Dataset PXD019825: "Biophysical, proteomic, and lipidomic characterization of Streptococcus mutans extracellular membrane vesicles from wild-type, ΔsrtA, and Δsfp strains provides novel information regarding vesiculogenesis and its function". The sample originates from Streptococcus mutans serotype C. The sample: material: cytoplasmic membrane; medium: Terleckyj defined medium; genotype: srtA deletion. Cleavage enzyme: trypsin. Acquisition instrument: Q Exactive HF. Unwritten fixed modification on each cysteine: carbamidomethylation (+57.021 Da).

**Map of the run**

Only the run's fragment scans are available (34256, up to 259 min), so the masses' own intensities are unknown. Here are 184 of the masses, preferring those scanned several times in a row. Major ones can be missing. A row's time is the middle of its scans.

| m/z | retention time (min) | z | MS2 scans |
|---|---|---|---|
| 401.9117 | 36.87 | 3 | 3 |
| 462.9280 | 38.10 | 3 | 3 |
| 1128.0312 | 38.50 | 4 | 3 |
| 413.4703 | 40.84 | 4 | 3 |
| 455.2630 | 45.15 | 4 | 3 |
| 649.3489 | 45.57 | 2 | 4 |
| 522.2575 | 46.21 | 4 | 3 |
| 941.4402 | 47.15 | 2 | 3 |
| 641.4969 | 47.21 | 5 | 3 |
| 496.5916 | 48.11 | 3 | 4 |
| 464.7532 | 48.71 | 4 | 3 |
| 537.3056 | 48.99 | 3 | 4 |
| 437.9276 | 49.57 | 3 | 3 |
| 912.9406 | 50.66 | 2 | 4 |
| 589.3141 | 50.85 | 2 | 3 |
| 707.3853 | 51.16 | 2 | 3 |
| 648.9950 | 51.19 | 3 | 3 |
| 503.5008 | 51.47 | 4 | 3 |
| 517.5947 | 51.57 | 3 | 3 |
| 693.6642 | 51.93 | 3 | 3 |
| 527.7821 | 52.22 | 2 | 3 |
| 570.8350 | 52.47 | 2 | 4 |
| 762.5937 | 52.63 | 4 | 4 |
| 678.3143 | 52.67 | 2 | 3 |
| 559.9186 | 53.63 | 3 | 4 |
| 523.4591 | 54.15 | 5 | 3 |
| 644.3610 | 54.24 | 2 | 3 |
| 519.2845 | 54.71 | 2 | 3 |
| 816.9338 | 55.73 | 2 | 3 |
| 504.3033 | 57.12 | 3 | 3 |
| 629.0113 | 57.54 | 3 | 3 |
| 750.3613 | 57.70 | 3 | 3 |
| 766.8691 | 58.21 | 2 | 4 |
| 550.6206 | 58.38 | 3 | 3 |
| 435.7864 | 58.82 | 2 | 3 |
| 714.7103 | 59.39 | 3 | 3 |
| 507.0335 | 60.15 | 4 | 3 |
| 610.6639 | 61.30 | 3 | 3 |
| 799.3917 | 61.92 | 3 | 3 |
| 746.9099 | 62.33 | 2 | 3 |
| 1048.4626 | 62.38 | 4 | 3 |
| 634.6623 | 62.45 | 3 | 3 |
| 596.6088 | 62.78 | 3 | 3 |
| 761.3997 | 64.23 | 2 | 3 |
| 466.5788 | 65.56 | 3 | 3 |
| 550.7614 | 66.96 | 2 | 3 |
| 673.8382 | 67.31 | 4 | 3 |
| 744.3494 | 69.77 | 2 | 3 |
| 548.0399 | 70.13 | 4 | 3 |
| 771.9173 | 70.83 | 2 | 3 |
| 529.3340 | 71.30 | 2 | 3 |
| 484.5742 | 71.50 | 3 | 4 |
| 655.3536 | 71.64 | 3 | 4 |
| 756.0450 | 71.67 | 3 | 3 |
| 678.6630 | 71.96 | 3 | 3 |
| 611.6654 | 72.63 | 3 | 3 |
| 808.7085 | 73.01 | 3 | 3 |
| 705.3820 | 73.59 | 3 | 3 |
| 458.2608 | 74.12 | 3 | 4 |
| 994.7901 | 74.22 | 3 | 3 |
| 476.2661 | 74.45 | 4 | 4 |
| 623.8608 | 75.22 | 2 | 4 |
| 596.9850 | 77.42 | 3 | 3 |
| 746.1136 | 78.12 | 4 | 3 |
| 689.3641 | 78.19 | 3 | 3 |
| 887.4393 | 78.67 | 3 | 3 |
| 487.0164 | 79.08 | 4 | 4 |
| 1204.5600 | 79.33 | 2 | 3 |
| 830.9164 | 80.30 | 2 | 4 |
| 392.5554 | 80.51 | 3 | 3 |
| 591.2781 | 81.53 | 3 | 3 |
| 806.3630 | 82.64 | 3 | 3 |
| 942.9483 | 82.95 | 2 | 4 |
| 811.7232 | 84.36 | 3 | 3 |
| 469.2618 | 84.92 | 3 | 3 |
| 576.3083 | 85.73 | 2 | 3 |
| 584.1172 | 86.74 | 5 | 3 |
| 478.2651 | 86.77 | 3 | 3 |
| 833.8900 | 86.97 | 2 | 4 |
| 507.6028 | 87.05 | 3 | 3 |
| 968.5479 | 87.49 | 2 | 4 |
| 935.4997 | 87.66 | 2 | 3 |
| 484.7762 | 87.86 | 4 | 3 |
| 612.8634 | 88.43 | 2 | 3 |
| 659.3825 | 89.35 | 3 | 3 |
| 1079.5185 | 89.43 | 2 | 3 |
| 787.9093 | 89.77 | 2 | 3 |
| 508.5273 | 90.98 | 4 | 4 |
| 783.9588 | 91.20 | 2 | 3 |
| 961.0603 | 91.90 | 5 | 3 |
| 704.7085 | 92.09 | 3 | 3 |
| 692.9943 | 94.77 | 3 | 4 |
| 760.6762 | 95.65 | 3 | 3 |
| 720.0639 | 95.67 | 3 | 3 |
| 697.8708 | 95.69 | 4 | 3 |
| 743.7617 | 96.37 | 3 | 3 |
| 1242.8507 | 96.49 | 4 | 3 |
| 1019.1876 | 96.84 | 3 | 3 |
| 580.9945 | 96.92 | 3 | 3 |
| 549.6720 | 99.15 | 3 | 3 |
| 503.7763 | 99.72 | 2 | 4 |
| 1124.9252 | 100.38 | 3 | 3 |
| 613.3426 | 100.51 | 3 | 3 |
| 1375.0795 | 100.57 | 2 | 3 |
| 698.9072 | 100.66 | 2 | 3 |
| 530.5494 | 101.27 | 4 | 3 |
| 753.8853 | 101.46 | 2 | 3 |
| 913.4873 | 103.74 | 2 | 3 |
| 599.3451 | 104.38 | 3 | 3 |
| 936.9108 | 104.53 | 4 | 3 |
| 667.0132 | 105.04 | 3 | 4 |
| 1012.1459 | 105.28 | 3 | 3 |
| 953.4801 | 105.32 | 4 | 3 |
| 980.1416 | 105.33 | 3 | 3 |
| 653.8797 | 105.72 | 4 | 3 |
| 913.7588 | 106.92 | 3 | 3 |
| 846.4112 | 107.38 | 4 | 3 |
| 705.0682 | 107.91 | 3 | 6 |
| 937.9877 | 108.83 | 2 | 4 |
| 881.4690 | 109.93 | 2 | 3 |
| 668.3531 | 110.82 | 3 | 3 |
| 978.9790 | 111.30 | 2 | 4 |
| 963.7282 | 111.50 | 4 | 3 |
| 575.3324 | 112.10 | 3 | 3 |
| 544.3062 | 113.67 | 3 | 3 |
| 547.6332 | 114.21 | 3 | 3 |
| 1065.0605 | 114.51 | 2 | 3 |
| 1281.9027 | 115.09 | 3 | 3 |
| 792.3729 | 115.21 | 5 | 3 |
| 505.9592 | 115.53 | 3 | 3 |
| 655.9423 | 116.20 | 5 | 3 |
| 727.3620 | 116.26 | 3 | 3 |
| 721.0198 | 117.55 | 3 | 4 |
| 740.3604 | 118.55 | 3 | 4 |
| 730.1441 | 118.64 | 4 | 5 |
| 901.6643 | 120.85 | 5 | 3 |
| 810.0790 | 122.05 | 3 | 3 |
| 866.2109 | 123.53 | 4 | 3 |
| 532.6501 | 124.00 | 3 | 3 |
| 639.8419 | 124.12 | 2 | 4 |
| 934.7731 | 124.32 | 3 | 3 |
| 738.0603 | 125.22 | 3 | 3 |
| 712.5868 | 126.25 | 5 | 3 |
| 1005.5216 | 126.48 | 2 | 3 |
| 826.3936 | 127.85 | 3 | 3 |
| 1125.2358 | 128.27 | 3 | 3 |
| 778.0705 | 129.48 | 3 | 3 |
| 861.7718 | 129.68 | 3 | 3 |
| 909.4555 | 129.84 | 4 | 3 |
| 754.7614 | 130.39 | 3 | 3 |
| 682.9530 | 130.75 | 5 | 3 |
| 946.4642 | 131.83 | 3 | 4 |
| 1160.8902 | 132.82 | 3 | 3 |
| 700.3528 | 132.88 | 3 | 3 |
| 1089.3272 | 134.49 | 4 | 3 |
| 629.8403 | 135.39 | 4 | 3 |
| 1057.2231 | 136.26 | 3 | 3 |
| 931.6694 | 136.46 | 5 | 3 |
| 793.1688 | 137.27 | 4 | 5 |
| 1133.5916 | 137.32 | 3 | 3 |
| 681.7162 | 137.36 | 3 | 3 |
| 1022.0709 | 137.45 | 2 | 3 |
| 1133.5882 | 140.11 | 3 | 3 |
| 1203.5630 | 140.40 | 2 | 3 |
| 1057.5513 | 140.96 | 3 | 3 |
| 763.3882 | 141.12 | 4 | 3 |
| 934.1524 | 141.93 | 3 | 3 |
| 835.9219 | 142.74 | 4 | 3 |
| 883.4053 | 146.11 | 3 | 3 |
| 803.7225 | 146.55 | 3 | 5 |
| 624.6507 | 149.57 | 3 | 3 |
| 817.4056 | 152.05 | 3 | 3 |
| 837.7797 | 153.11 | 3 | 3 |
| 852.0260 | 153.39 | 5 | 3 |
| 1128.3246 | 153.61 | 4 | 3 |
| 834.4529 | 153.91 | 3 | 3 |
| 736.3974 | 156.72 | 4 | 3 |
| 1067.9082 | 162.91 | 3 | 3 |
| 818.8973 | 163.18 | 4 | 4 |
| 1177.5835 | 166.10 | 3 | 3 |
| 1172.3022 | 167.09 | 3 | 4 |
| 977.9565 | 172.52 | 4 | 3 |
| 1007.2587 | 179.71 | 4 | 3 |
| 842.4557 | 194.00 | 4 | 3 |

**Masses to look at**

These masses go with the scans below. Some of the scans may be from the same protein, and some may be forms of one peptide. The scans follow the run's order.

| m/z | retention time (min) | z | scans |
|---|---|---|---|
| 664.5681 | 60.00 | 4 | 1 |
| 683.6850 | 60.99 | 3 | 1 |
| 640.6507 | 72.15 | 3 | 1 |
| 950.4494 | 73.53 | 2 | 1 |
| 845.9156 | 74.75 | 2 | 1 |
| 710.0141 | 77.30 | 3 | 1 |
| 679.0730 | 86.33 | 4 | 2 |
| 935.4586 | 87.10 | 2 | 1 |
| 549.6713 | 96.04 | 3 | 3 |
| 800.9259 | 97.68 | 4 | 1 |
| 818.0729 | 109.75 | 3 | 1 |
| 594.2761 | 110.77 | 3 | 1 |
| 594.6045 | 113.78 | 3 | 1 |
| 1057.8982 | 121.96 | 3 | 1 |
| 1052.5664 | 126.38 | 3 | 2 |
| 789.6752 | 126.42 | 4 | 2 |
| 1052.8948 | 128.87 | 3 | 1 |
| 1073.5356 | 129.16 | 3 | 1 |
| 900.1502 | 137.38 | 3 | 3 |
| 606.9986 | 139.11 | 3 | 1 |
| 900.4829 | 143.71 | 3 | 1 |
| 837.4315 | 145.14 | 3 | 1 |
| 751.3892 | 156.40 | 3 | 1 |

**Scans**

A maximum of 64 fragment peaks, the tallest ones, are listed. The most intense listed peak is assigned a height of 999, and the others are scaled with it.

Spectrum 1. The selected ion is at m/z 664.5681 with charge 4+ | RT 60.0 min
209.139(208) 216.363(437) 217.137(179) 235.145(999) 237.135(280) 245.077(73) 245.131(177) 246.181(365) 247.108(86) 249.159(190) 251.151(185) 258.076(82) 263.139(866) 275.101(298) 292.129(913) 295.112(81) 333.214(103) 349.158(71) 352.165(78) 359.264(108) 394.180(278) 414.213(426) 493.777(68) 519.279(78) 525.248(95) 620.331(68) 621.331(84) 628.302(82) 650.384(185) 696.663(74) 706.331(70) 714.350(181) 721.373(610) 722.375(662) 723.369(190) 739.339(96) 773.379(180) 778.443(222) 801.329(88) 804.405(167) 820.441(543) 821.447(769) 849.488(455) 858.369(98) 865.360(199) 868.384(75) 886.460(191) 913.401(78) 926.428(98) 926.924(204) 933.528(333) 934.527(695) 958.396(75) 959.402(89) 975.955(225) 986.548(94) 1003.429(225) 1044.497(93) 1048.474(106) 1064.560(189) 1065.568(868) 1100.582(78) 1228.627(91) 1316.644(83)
Peptide call: YQYIHVDEYQDTNHAQYQLVK
Probability correct: 0.99
Fragment matches: y2 246.181 | y3 359.264 | y5 650.384 | y6 778.443 | y7 849.488 | y8 986.548 | y8 2+ 493.777 | y9 1100.582 | y11 1316.644 | y15 2+ 926.428 | y16 2+ 975.955 | y17 2+ 1044.497 | y17 3+ 696.663 | b2 292.129 | b6 804.405 | b8 1048.474 | b16 2+ 1003.429 | y12-NH3 2+ 714.350 | b2-NH3 275.101 | internal-YIH 414.213 | y15 2+ M+1 926.924
Further peaks fit a co-eluting peptide: VYMLVTTADSVK/2 at m/z 663.85, with b2 263.139 | y3 333.214 | b3 394.180 | y5 519.279 | y7 721.373 | y8 820.441 | y9 933.528 | y10 1064.560

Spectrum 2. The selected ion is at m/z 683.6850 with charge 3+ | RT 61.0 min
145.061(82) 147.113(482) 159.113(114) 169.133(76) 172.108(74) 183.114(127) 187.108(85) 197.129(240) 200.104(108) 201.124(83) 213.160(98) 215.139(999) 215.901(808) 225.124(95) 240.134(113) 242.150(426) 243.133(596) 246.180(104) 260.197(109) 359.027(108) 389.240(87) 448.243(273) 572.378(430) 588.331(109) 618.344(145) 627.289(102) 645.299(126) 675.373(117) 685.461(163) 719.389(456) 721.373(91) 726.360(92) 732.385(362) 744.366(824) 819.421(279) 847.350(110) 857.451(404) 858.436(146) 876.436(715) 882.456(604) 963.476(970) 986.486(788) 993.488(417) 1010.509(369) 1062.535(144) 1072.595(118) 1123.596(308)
Peptide call: KWGDGTVLEVSGSGSAQELK picked at isotope +1
Probability correct: 0.99
Fragment matches: y1 147.113 | y2 260.197 | y3 389.240 | y5 588.331 | y6 675.373 | y7 732.385 | y8 819.421 | y9 876.436 | y10 963.476 | y11 1062.535 | b6 645.299 | b7 744.366 | b8 857.451 | b9 986.486 | y9-H2O 858.436 | b6-H2O 627.289 | b7-H2O 726.360 | internal-SG 145.061 | internal-VS-CO 159.113 | internal-AQ-CO 172.108 | internal-TV-H2O 183.114 | internal-VS 187.108 | internal-AQ 200.104 | internal-TV 201.124 | internal-VL 213.160 | internal-LE-CO 215.139 | internal-LE-H2O 225.124 | internal-LE 243.133

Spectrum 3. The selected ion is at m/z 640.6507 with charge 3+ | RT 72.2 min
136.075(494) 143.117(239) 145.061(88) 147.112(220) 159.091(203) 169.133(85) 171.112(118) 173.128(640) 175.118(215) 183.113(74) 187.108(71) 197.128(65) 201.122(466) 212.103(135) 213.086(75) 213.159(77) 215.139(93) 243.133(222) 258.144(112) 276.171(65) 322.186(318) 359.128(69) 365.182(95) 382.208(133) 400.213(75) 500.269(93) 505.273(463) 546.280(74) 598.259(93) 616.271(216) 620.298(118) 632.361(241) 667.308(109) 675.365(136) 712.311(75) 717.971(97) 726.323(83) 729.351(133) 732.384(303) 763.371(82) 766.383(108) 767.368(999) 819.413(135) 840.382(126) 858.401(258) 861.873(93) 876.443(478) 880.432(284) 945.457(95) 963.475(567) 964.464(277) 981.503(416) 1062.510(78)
Peptide call: WGDGTVLEVSGSGSAQELK
Probability correct: 0.99
Fragment matches: y1 147.112 | y6 675.365 | y7 732.384 | y8 819.413 | y9 876.443 | y10 963.475 | b3 359.128 | b6 616.271 | b7 729.351 | b8 858.401 | y4-NH3 500.269 | y10-H2O 945.457 | b6-H2O 598.259 | b8-H2O 840.382 | internal-GTV 258.144 | Imm-W 159.091
Further peaks fit a co-eluting peptide: GLQTIFDSSVGR/2 at m/z 640.33, with b2 171.112 | y1 175.118 | y5 505.273 | y6 620.298 | y7 767.368 | y9 981.503

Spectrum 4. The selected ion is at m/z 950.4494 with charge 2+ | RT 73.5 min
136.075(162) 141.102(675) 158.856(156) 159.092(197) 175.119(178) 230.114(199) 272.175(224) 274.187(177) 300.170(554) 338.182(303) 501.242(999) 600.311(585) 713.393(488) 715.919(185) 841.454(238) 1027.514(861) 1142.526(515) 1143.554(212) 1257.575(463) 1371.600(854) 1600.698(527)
Peptide call: LWTQNDDGEQIVYYR
Probability correct: 0.99
Fragment matches: y1 175.119 | y2 338.182 | y3 501.242 | y4 600.311 | y5 713.393 | y6 841.454 | y8 1027.514 | y9 1142.526 | y10 1257.575 | y11 1371.600 | y13 1600.698 | b2 300.170 | a2 272.175 | internal-TQ 230.114 | Imm-Y 136.075 | Imm-W 159.092

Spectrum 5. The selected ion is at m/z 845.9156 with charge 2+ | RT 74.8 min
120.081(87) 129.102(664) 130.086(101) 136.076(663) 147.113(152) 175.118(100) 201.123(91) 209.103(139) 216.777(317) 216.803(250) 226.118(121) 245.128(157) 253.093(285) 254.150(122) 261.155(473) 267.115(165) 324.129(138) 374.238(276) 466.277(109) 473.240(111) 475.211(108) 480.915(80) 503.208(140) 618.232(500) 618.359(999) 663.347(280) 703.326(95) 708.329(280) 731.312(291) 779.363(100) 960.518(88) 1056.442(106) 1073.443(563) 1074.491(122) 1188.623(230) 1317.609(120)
Peptide call: MYAHDILNDPFLNK
Probability correct: 0.99
Fragment matches: y1 147.113 | y2 261.155 | y3 374.238 | y5 618.359 | y8 960.518 | y10 1188.623 | y11 2+ 663.347 | b4 503.208 | b5 618.232 | b6 731.312 | b11 1317.609 | y1-H2O 129.102 | y1-NH3 130.086 | b9-NH3 1056.442 | a2 267.115 | a4 475.211 | a6 703.326 | internal-AH 209.103 | internal-PF 245.128 | internal-HD 253.093 | internal-AHD 324.129 | internal-DPFL 473.240 | Imm-F 120.081 | Imm-Y 136.076

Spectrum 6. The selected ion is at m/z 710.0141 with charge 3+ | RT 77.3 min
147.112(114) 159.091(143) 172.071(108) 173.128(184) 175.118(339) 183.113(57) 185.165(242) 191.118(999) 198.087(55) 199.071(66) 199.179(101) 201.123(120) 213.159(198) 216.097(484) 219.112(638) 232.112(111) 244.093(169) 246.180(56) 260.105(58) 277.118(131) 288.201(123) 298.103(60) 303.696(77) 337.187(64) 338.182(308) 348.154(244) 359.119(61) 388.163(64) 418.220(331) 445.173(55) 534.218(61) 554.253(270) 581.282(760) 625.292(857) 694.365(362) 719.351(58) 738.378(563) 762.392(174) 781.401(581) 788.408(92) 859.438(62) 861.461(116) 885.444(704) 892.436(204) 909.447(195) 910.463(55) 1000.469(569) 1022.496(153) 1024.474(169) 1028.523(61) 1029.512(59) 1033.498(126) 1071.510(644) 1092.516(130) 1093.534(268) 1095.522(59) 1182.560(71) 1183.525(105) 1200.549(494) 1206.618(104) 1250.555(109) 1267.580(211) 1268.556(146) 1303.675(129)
Peptide call: FKNICVVGDADQSIYGWR
Probability correct: 0.99
Fragment matches: y1 175.118 | y3 418.220 | y4 581.282 | y5 694.365 | y6 781.401 | y7 909.447 | y8 1024.474 | y9 1095.522 | y11 1267.580 | b6 762.392 | b7 861.461 | b9 1033.498 | y7-NH3 892.436 | y11-NH3 1250.555 | y11-H2O 2+ 625.292 | internal-GDA 244.093 | internal-GDAD 359.119 | internal-NIC 388.163 | Imm-W 159.091

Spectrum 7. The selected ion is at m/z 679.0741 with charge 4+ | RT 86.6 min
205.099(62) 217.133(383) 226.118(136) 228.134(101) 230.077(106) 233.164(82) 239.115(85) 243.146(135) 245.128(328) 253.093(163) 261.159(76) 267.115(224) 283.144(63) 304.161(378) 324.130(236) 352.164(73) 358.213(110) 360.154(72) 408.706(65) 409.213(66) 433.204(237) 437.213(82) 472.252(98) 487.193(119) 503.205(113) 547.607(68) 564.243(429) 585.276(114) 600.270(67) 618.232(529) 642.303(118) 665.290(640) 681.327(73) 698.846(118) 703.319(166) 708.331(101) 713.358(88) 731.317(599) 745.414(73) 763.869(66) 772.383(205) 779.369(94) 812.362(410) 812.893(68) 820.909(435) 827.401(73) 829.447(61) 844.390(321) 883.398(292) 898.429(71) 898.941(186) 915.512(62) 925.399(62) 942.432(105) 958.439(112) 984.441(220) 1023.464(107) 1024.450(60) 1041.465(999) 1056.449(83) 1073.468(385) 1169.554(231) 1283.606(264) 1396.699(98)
Compared with scan 5, the neutral mass is about 1022.45 Da heavier. Shared peaks include scan 5's b4, b5 and b6. Shifted by that mass: scan 5's y1 to 1169.554 (y10 here), y2 to 1283.606 (y11 here), y3 to 1396.699 (y12 here).
Peptide call: MYAHDILNDPFLNKGTAFTMEER
Probability correct: 0.99
Fragment matches: y2 304.161 | y3 433.204 | y4 564.243 | y5 665.290 | y6 812.362 | y7 883.398 | y8 984.441 | y9 1041.465 | y10 1169.554 | y10 2+ 585.276 | y11 1283.606 | y11 2+ 642.303 | y12 1396.699 | y12 2+ 698.846 | y13 2+ 772.383 | y14 2+ 820.909 | y14 3+ 547.607 | b4 503.205 | b5 618.232 | b6 731.317 | b7 844.390 | b8 958.439 | b9 1073.468 | y9-H2O 1023.464 | y9-NH3 1024.450 | b9-NH3 1056.449 | b13-H2O 2+ 763.869 | a2 267.115 | a6 703.319 | internal-PF-CO 217.133 | internal-LN 228.134 | internal-ND 230.077 | internal-FL-CO 233.164 | internal-NK 243.146 | internal-PF 245.128 | internal-HD 253.093 | internal-FL 261.159 | internal-AHD 324.130 | internal-PFL 358.213 | internal-DPF 360.154 | internal-AHDI 437.213 | internal-PFLN 472.252 | internal-YAHD 487.193

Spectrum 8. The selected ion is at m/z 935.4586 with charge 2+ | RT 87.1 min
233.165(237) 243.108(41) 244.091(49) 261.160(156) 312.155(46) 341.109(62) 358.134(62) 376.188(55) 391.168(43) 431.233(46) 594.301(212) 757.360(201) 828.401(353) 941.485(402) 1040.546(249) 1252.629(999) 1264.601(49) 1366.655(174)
Peptide call: LFDQNPDVLAYYQQR
Probability correct: 0.99
Fragment matches: y3 431.233 | y4 594.301 | y5 757.360 | y6 828.401 | y7 941.485 | y8 1040.546 | y10 1252.629 | y11 1366.655 | b2 261.160 | b3 376.188 | a2 233.165 | internal-QN 243.108 | internal-DQ 244.091 | internal-PDV 312.155 | internal-DQN 358.134

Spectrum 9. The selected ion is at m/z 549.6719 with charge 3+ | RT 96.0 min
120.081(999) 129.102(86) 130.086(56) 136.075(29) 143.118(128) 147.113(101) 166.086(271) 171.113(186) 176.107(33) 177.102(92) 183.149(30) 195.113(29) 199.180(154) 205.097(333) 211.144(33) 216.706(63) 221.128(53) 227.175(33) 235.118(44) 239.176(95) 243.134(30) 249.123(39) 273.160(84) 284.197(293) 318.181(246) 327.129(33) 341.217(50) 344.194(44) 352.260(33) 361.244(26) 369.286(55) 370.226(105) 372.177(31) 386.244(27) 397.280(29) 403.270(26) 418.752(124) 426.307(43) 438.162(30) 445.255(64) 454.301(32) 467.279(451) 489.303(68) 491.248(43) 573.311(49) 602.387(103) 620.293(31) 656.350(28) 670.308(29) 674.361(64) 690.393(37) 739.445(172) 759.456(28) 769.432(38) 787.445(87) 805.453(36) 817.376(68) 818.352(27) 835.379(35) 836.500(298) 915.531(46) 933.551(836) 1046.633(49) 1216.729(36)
Peptide call: FGLIGLLPPHIQTLK
Probability correct: 0.99
Fragment matches: y1 147.113 | y3 361.244 | y4 489.303 | y5 602.387 | y6 739.445 | y6 2+ 370.226 | y7 836.500 | y7 2+ 418.752 | y8 933.551 | y8 2+ 467.279 | y9 1046.633 | y11 1216.729 | b2 205.097 | b3 318.181 | y1-H2O 129.102 | y1-NH3 130.086 | y8-H2O 915.531 | a2 177.102 | internal-GL-CO 143.118 | internal-GL 171.113 | internal-LP-CO 183.149 | internal-PP 195.113 | internal-LI-CO 199.180 | internal-LP 211.144 | internal-LI 227.175 | internal-PH 235.118 | internal-GLI 284.197 | internal-GLIG 341.217 | internal-LIGL 397.280 | internal-LPPH 445.255 | internal-PPHIQ 573.311 | internal-PPHIQT 674.361 | internal-PHIQTL 690.393 | Imm-F 120.081

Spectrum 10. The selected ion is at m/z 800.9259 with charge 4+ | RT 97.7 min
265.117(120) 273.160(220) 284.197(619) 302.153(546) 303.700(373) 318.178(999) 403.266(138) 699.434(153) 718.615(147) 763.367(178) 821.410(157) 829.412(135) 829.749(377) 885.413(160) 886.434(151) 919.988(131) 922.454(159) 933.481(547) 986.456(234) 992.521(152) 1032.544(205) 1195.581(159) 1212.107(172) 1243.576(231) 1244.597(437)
Peptide call: FGLIGLLPPHIQTLKEQAEQTYAQM(+15.99)QTK picked at isotope +1
Probability correct: 0.50
Fragment matches: y7 885.413 | y8 986.456 | y10 1243.576 | y21 3+ 829.412 | b3 318.178 | y7-CH4SO 821.410 | y8-CH4SO 922.454 | internal-GLI 284.197 | y21 3+ M+1 829.749

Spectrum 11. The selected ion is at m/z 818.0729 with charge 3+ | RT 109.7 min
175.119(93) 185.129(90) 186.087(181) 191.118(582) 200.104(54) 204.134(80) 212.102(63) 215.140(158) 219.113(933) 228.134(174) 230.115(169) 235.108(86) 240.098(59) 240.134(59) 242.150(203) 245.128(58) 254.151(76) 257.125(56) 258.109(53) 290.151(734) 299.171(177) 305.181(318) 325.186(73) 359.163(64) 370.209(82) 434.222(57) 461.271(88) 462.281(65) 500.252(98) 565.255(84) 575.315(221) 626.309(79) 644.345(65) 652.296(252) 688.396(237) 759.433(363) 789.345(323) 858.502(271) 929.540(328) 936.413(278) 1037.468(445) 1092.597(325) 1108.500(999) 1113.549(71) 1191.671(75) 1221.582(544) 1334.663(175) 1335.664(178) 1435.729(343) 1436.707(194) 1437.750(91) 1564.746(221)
Peptide call: AFALNAATQETLIATFHSMCVR
Probability correct: 0.99
Fragment matches: y1 175.119 | y3 434.222 | y4 565.255 | y5 652.296 | y6 789.345 | y7 936.413 | y8 1037.468 | y9 1108.500 | y10 1221.582 | y11 1334.663 | y12 1435.729 | y13 1564.746 | b2 219.113 | b3 290.151 | b5-NH3 500.252 | a2 191.118 | internal-AL 185.129 | internal-NA 186.087 | internal-TQ-H2O 212.102 | internal-TL 215.140 | internal-LN 228.134 | internal-TQ 230.115 | internal-QE-H2O 240.098 | internal-NAA 257.125 | internal-QE 258.109 | internal-ALN 299.171 | internal-ALNA 370.209 | y11 M+1 1335.664
Further peaks fit a co-eluting peptide: QKELIEDAQGFVYAVAINGVTGK/3 at m/z 817.43, with y2 204.134 | y3 305.181 | y5 461.271 | y6 575.315 | y7 688.396 | y8 759.433 | y9 858.502 | y10 929.540 | y11 1092.597 | y12 1191.671

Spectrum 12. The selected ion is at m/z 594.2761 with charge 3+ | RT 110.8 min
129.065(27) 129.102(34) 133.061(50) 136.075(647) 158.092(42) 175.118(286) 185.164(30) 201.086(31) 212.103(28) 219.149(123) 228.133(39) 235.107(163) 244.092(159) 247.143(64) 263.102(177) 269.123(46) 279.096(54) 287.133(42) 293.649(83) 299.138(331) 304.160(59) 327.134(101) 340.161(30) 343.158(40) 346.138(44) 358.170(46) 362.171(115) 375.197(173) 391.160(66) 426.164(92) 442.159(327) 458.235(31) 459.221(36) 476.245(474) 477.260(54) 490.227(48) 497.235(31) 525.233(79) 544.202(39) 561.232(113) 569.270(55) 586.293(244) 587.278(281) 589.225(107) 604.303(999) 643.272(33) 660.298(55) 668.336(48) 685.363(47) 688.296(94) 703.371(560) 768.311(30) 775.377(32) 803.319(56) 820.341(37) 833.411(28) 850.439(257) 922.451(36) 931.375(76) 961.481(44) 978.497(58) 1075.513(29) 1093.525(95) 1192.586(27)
Peptide call: YYDFVDQFVQTAER
Probability correct: 0.99
Fragment matches: y1 175.118 | y2 304.160 | y3 375.197 | y4 476.245 | y5 604.303 | y6 703.371 | y7 850.439 | y8 978.497 | y9 1093.525 | y10 1192.586 | b2 327.134 | b3 442.159 | b4 589.225 | b5 688.296 | b6 803.319 | b7 931.375 | y1-NH3 158.092 | y2-NH3 287.133 | y3-NH3 358.170 | y4-H2O 458.235 | y4-NH3 459.221 | y5-H2O 586.293 | y5-NH3 587.278 | y5-H2O 2+ 293.649 | y6-H2O 685.363 | y7-NH3 833.411 | y9-H2O 1075.513 | a2 299.138 | a4 561.232 | a5 660.298 | internal-AE 201.086 | internal-FV-CO 219.149 | internal-VQ 228.133 | internal-DF-CO 235.107 | internal-DQ 244.092 | internal-FV 247.143 | internal-DF 263.102 | internal-YD 279.096 | internal-VDQ 343.158 | internal-DFV 362.171 | internal-DQF 391.160 | internal-YDF 426.164 | internal-FVDQ 490.227 | internal-YDFV 525.233 | Imm-Y 136.075

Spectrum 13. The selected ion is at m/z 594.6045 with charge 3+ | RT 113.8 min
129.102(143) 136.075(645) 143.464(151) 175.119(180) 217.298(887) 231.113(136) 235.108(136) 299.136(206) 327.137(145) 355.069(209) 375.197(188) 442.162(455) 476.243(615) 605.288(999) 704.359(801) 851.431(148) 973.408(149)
Relative to scan 12, the neutral mass is about 0.99 Da heavier. Recurring here: that scan's b2, b3, y1, y3 and y4. Shifted by that mass: that scan's y5 to 605.288, y6 to 704.359, y7 to 851.431.
Peptide call: YYDFVDQFVQ(+0.98)TAER
Probability correct: 0.99
Fragment matches: y1 175.119 | y3 375.197 | y4 476.243 | y5 605.288 | y6 704.359 | y7 851.431 | b2 327.137 | b3 442.162 | a2 299.136 | Imm-Y 136.075

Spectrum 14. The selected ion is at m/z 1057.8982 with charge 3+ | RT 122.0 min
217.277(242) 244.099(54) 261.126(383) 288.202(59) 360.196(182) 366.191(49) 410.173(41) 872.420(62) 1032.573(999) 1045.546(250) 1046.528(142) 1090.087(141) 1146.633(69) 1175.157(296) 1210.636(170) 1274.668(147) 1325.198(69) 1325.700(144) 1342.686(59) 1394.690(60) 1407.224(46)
Peptide call: LM(+15.99)VYTGAAGIDPATVLPLVIDAGTNREELR
Probability correct: 0.90
Fragment matches: y2 288.202 | y9 1045.546 | y19 2+ 1032.573 | y20 2+ 1090.087 | y21 2+ 1146.633 | y22 2+ 1175.157 | y25 2+ 1274.668 | y26 2+ 1325.198 | b2 261.126 | b3 360.196 | internal-M(+15.99)VY 410.173 | y26 2+ M+1 1325.700

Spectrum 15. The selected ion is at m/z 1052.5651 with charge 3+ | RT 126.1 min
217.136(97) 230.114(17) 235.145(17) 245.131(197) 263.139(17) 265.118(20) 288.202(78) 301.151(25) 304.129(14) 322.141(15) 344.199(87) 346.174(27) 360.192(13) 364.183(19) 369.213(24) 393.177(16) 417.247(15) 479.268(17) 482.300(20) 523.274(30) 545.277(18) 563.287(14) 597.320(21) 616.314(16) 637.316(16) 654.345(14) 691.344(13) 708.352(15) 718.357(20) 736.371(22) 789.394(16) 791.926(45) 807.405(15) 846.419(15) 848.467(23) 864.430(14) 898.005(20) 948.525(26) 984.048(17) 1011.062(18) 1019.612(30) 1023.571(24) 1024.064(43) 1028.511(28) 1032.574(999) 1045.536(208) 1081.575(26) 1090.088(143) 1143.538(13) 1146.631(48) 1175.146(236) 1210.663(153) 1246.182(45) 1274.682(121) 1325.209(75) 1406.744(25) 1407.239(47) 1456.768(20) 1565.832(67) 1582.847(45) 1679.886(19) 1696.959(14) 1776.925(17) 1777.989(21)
Relative to scan 14, the neutral mass is about 16.00 Da lighter. Shared peaks include scan 14's y2, y9, y19 2+, y20 2+, y21 2+, y22 2+, y25 2+ and y26 2+. Shifted by that mass: scan 14's b2 to 245.131, b3 to 344.199.
Peptide call: LMVYTGAAGIDPATVLPLVIDAGTNREELR
Probability correct: 0.99
Fragment matches: y2 288.202 | y3 417.247 | y9 1045.536 | y9 2+ 523.274 | y11 2+ 637.316 | y14 1582.847 | y14 2+ 791.926 | y15 2+ 848.467 | y16 2+ 898.005 | y17 2+ 948.525 | y18 2+ 984.048 | y19 2+ 1032.574 | y20 2+ 1090.088 | y21 2+ 1146.631 | y22 2+ 1175.146 | y23 2+ 1210.663 | y24 2+ 1246.182 | y25 2+ 1274.682 | y26 2+ 1325.209 | y27 2+ 1406.744 | b2 245.131 | b3 344.199 | b7 736.371 | b8 807.405 | b9 864.430 | y9-NH3 1028.511 | y10-NH3 1143.538 | y14-NH3 1565.832 | y16-NH3 1777.989 | y19-H2O 2+ 1023.571 | y19-NH3 2+ 1024.064 | y20-NH3 2+ 1081.575 | b7-H2O 718.357 | b8-H2O 789.394 | b9-H2O 846.419 | a2 217.136 | internal-TGA 230.114 | internal-VY-CO 235.145 | internal-VY 263.139 | internal-YT 265.118 | internal-TGAA 301.151 | internal-YTG-H2O 304.129 | internal-YTG 322.141 | internal-VYT-H2O 346.174 | internal-VYT 364.183 | internal-PATV 369.213 | internal-YTGA 393.177 | internal-PATVL 482.300 | y27 2+ M+1 1407.239

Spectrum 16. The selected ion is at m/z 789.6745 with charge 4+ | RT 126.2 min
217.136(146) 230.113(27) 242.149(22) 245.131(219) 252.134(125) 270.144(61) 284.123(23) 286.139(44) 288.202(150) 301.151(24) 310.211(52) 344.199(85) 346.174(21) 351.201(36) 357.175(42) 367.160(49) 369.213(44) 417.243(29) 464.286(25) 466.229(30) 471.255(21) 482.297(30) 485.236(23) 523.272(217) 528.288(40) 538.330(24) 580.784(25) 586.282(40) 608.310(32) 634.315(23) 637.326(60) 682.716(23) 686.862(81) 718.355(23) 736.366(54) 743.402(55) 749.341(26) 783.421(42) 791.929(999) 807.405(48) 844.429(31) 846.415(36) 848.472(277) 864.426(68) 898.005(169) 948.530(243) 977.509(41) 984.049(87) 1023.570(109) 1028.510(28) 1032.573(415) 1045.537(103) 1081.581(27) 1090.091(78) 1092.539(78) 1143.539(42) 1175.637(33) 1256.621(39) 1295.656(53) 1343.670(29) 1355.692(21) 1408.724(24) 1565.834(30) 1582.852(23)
Same neutral mass as scan 15, in a different charge state and at about the same time. The peaks in common include that scan's y14, y14 2+, y15 2+, y16 2+, y17 2+, y18 2+, y19 2+ and y20 2+.
Peptide call: LMVYTGAAGIDPATVLPLVIDAGTNREELR
Probability correct: 0.99
Fragment matches: y2 288.202 | y3 417.243 | y9 1045.537 | y9 2+ 523.272 | y10 2+ 580.784 | y11 2+ 637.326 | y12 2+ 686.862 | y13 2+ 743.402 | y14 1582.852 | y14 2+ 791.929 | y14 3+ 528.288 | y15 2+ 848.472 | y16 2+ 898.005 | y17 2+ 948.530 | y18 2+ 984.049 | y19 2+ 1032.573 | y20 2+ 1090.091 | b2 245.131 | b3 344.199 | b5 608.310 | b7 736.366 | b8 807.405 | b9 864.426 | b10 977.509 | b11 1092.539 | y9-NH3 1028.510 | y10-NH3 1143.539 | y11-NH3 1256.621 | y12-NH3 1355.692 | y14-NH3 1565.834 | y14-NH3 2+ 783.421 | y19-H2O 2+ 1023.570 | y20-NH3 2+ 1081.581 | b7-H2O 718.355 | b9-H2O 846.415 | b14-H2O 1343.670 | a2 217.136 | internal-TGA 230.113 | internal-AGI 242.149 | internal-PAT-H2O 252.134 | internal-PAT 270.144 | internal-DPA 284.123 | internal-GID 286.139 | internal-TGAA 301.151 | internal-VLP 310.211 | internal-AGID 357.175 | internal-PATV 369.213 | internal-PATVL 482.297

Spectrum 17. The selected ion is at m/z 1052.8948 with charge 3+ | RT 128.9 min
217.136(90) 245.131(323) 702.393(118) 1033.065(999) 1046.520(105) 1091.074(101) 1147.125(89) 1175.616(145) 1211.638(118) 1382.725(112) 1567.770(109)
Compared with scan 15, the neutral mass is about 0.99 Da heavier. Shared peaks include that scan's b2. Moved by the same mass, divided by the ion's charge: that scan's y9 to 1046.520, y19 2+ to 1033.065, y21 2+ to 1147.125, y22 2+ to 1175.616.
Peptide call: LMVYTGAAGIDPATVLPLVIDAGTN(+0.98)REELR
Probability correct: 0.55
Fragment matches: y5 702.393 | y9 1046.520 | y19 2+ 1033.065 | y21 2+ 1147.125 | y22 2+ 1175.616 | b2 245.131 | a2 217.136

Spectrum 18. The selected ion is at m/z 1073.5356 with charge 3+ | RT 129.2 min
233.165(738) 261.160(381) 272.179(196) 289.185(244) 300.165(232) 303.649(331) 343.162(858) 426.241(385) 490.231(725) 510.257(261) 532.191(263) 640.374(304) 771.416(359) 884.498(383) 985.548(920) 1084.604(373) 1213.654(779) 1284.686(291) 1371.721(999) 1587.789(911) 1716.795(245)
Peptide call: FLNDLALIADTDEAESESAEVTLMTLHAAK
Probability correct: 0.90
Fragment matches: y3 289.185 | y4 426.241 | y6 640.374 | y7 771.416 | y8 884.498 | y9 985.548 | y10 1084.604 | y11 1213.654 | y12 1284.686 | y13 1371.721 | y15 1587.789 | b2 261.160 | b4 490.231 | a2 233.165 | internal-LND 343.162

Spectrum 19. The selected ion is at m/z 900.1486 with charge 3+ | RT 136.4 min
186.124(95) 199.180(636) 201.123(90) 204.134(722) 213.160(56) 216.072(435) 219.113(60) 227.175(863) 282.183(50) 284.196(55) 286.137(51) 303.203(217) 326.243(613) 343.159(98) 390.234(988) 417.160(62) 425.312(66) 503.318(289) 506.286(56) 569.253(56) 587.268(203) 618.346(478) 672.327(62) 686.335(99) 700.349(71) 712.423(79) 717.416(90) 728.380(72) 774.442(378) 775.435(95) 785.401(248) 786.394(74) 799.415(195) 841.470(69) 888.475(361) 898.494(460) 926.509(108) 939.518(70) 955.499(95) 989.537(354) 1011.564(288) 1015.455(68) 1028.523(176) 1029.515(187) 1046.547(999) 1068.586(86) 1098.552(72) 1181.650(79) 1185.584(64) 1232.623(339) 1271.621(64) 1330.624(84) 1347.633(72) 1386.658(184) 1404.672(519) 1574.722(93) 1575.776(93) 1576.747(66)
Peptide call: LIVVTDAEGILGIGDWGTNGVDISVGK
Probability correct: 0.99
Fragment matches: y2 204.134 | y3 303.203 | y4 390.234 | y5 503.318 | y6 618.346 | y7 717.416 | y8 774.442 | y9 888.475 | y10 989.537 | y11 1046.547 | y12 1232.623 | y14 1404.672 | y21 2+ 1029.515 | b2 227.175 | b3 326.243 | b4 425.312 | b7 712.423 | b8 841.470 | b9 898.494 | b10 1011.564 | y2-H2O 186.124 | y11-H2O 1028.523 | y13-NH3 1330.624 | y14-H2O 1386.658 | a2 199.180 | internal-VT 201.123 | internal-IV 213.160 | internal-GIL 284.196 | internal-IGD 286.137 | internal-GIGD 343.159 | internal-TDAE 417.160

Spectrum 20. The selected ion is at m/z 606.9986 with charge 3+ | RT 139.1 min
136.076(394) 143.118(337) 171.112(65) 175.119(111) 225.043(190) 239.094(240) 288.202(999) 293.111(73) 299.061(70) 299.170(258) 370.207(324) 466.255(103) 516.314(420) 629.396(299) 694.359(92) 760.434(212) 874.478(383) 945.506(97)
Peptide call: AVQAVYELANMIIDLR
Probability correct: 0.99
Fragment matches: y1 175.119 | y2 288.202 | y4 516.314 | y5 629.396 | y6 760.434 | b2 171.112 | b3 299.170 | b4 370.207 | b9 945.506 | a2 143.118 | internal-YE 293.111 | Imm-Y 136.076

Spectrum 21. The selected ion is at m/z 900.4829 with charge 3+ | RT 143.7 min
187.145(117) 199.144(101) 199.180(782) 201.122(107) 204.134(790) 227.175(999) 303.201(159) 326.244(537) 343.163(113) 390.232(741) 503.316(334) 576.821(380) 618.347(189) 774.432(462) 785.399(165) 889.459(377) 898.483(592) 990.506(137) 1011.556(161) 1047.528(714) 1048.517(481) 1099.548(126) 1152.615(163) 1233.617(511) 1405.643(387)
Compared with scan 19, this peptide measures about 1.00 Da heavier. Shared peaks include that scan's b9, b10, y2, y3, y4, y5, y6 and y8. Moved by the same mass: scan 19's y9 to 889.459, y11 to 1047.528, y12 to 1233.617.
Peptide call: LIVVTDAEGILGIGDWGTN(+0.98)GVDISVGK
Probability correct: 0.90
Fragment matches: y2 204.134 | y3 303.201 | y4 390.232 | y5 503.316 | y6 618.347 | y8 774.432 | y9 889.459 | y10 990.506 | y11 1047.528 | y12 1233.617 | y14 1405.643 | b2 227.175 | b3 326.244 | b9 898.483 | b10 1011.556 | a2 199.180 | internal-VV 199.144 | internal-VT 201.122

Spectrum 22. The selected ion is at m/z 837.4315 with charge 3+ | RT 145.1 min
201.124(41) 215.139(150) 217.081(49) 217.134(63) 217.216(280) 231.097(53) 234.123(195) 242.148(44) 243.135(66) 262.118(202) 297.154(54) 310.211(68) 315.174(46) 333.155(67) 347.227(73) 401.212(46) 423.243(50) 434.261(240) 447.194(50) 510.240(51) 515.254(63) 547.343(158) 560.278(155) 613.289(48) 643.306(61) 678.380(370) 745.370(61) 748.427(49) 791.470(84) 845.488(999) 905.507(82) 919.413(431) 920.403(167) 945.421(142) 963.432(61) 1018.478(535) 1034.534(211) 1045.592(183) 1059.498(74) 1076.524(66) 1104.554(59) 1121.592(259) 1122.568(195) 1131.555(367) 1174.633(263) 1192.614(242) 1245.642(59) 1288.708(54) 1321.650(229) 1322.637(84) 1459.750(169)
Peptide call: NFANLQGMSLLEASENIMLSSIK
Probability correct: 0.90
Fragment matches: y3 347.227 | y4 434.261 | y5 547.343 | y6 678.380 | y7 791.470 | y8 905.507 | y10 1121.592 | y11 1192.614 | y12 1321.650 | b2 262.118 | b3 333.155 | b4 447.194 | b5 560.278 | b7 745.370 | b9 963.432 | b10 1076.524 | y10-NH3 1104.554 | y11-H2O 1174.633 | b9-H2O 945.421 | b10-NH3 1059.498 | a2 234.123
Further peaks fit a co-eluting peptide: RAATTTDSDVIITEVGGTVGDIESLPFLEALR/4 at m/z 837.44, with y7 845.488 | b9 919.413 | b10 1018.478 | b11 1131.555

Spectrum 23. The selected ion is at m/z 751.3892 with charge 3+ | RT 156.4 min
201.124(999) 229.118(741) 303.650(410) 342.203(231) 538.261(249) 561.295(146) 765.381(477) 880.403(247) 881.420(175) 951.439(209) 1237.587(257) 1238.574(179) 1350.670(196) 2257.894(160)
Peptide call: DIIAYLNVIANTADNISFER
Probability correct: 0.90
Fragment matches: y4 538.261 | y6 765.381 | y7 880.403 | y8 951.439 | y11 1237.587 | y12 1350.670 | b2 229.118 | b3 342.203 | a2 201.124

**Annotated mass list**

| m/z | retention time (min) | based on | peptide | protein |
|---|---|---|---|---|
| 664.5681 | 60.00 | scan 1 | YQYIHVDEYQDTNHAQYQLVK | pcrA |
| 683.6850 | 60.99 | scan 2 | KWGDGTVLEVSGSGSAQELK picked at isotope +1 | pcrA |
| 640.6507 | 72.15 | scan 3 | WGDGTVLEVSGSGSAQELK | pcrA |
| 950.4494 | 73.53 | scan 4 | LWTQNDDGEQIVYYR | pcrA |
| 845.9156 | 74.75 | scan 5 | MYAHDILNDPFLNK | Malolactic enzyme (A0AAX1K1Q5) |
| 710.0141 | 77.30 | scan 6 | FKNICVVGDADQSIYGWR | pcrA |
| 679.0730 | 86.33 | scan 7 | MYAHDILNDPFLNKGTAFTMEER | Malolactic enzyme (A0AAX1K1Q5) |
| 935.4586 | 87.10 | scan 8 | LFDQNPDVLAYYQQR | pcrA |
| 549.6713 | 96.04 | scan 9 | FGLIGLLPPHIQTLK | Malolactic enzyme (A0AAX1K1Q5) |
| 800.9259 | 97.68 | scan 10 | FGLIGLLPPHIQTLKEQAEQTYAQM(+15.99)QTK picked at isotope +1 (uncertain) | Malolactic enzyme (A0AAX1K1Q5), if the peptide is right |
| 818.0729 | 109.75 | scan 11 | AFALNAATQETLIATFHSMCVR | pcrA |
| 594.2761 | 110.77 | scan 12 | YYDFVDQFVQTAER | Malolactic enzyme (A0AAX1K1Q5) |
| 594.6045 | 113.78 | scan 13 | YYDFVDQFVQ(+0.98)TAER | Malolactic enzyme (A0AAX1K1Q5) |
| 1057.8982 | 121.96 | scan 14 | LM(+15.99)VYTGAAGIDPATVLPLVIDAGTNREELR | Malolactic enzyme (A0AAX1K1Q5) |
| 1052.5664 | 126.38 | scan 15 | LMVYTGAAGIDPATVLPLVIDAGTNREELR | Malolactic enzyme (A0AAX1K1Q5) |
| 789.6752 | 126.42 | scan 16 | LMVYTGAAGIDPATVLPLVIDAGTNREELR | Malolactic enzyme (A0AAX1K1Q5) |
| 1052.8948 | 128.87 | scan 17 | LMVYTGAAGIDPATVLPLVIDAGTN(+0.98)REELR (uncertain) | Malolactic enzyme (A0AAX1K1Q5), if the peptide is right |
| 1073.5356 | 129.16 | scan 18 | FLNDLALIADTDEAESESAEVTLMTLHAAK | pcrA |
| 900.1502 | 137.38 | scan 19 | LIVVTDAEGILGIGDWGTNGVDISVGK | Malolactic enzyme (A0AAX1K1Q5) |
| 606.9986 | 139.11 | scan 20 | AVQAVYELANMIIDLR | pcrA |
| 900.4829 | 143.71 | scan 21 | LIVVTDAEGILGIGDWGTN(+0.98)GVDISVGK | Malolactic enzyme (A0AAX1K1Q5) |
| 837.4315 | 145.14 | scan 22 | NFANLQGMSLLEASENIMLSSIK | pcrA |
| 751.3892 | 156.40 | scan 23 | DIIAYLNVIANTADNISFER | a variant or close relative of pcrA |

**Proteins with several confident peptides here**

- Scans 1, 2, 3, 4, 6, 8, 11, 18, 20, 22 and 23: 11 peptides of ATP-dependent DNA helicase (pcrA, A0AAX1K3J8) or of its close relatives.
- Scans 5, 7, 9, 12, 13, 14, 15, 16, 19 and 21: 6 peptides of Malolactic enzyme (IGS65_008360, A0AAX1K1Q5). These scans cover residues 1-23, 26-40, 137-193 and 211-224 of its 540 residues. Scans 10 and 17 may belong here too.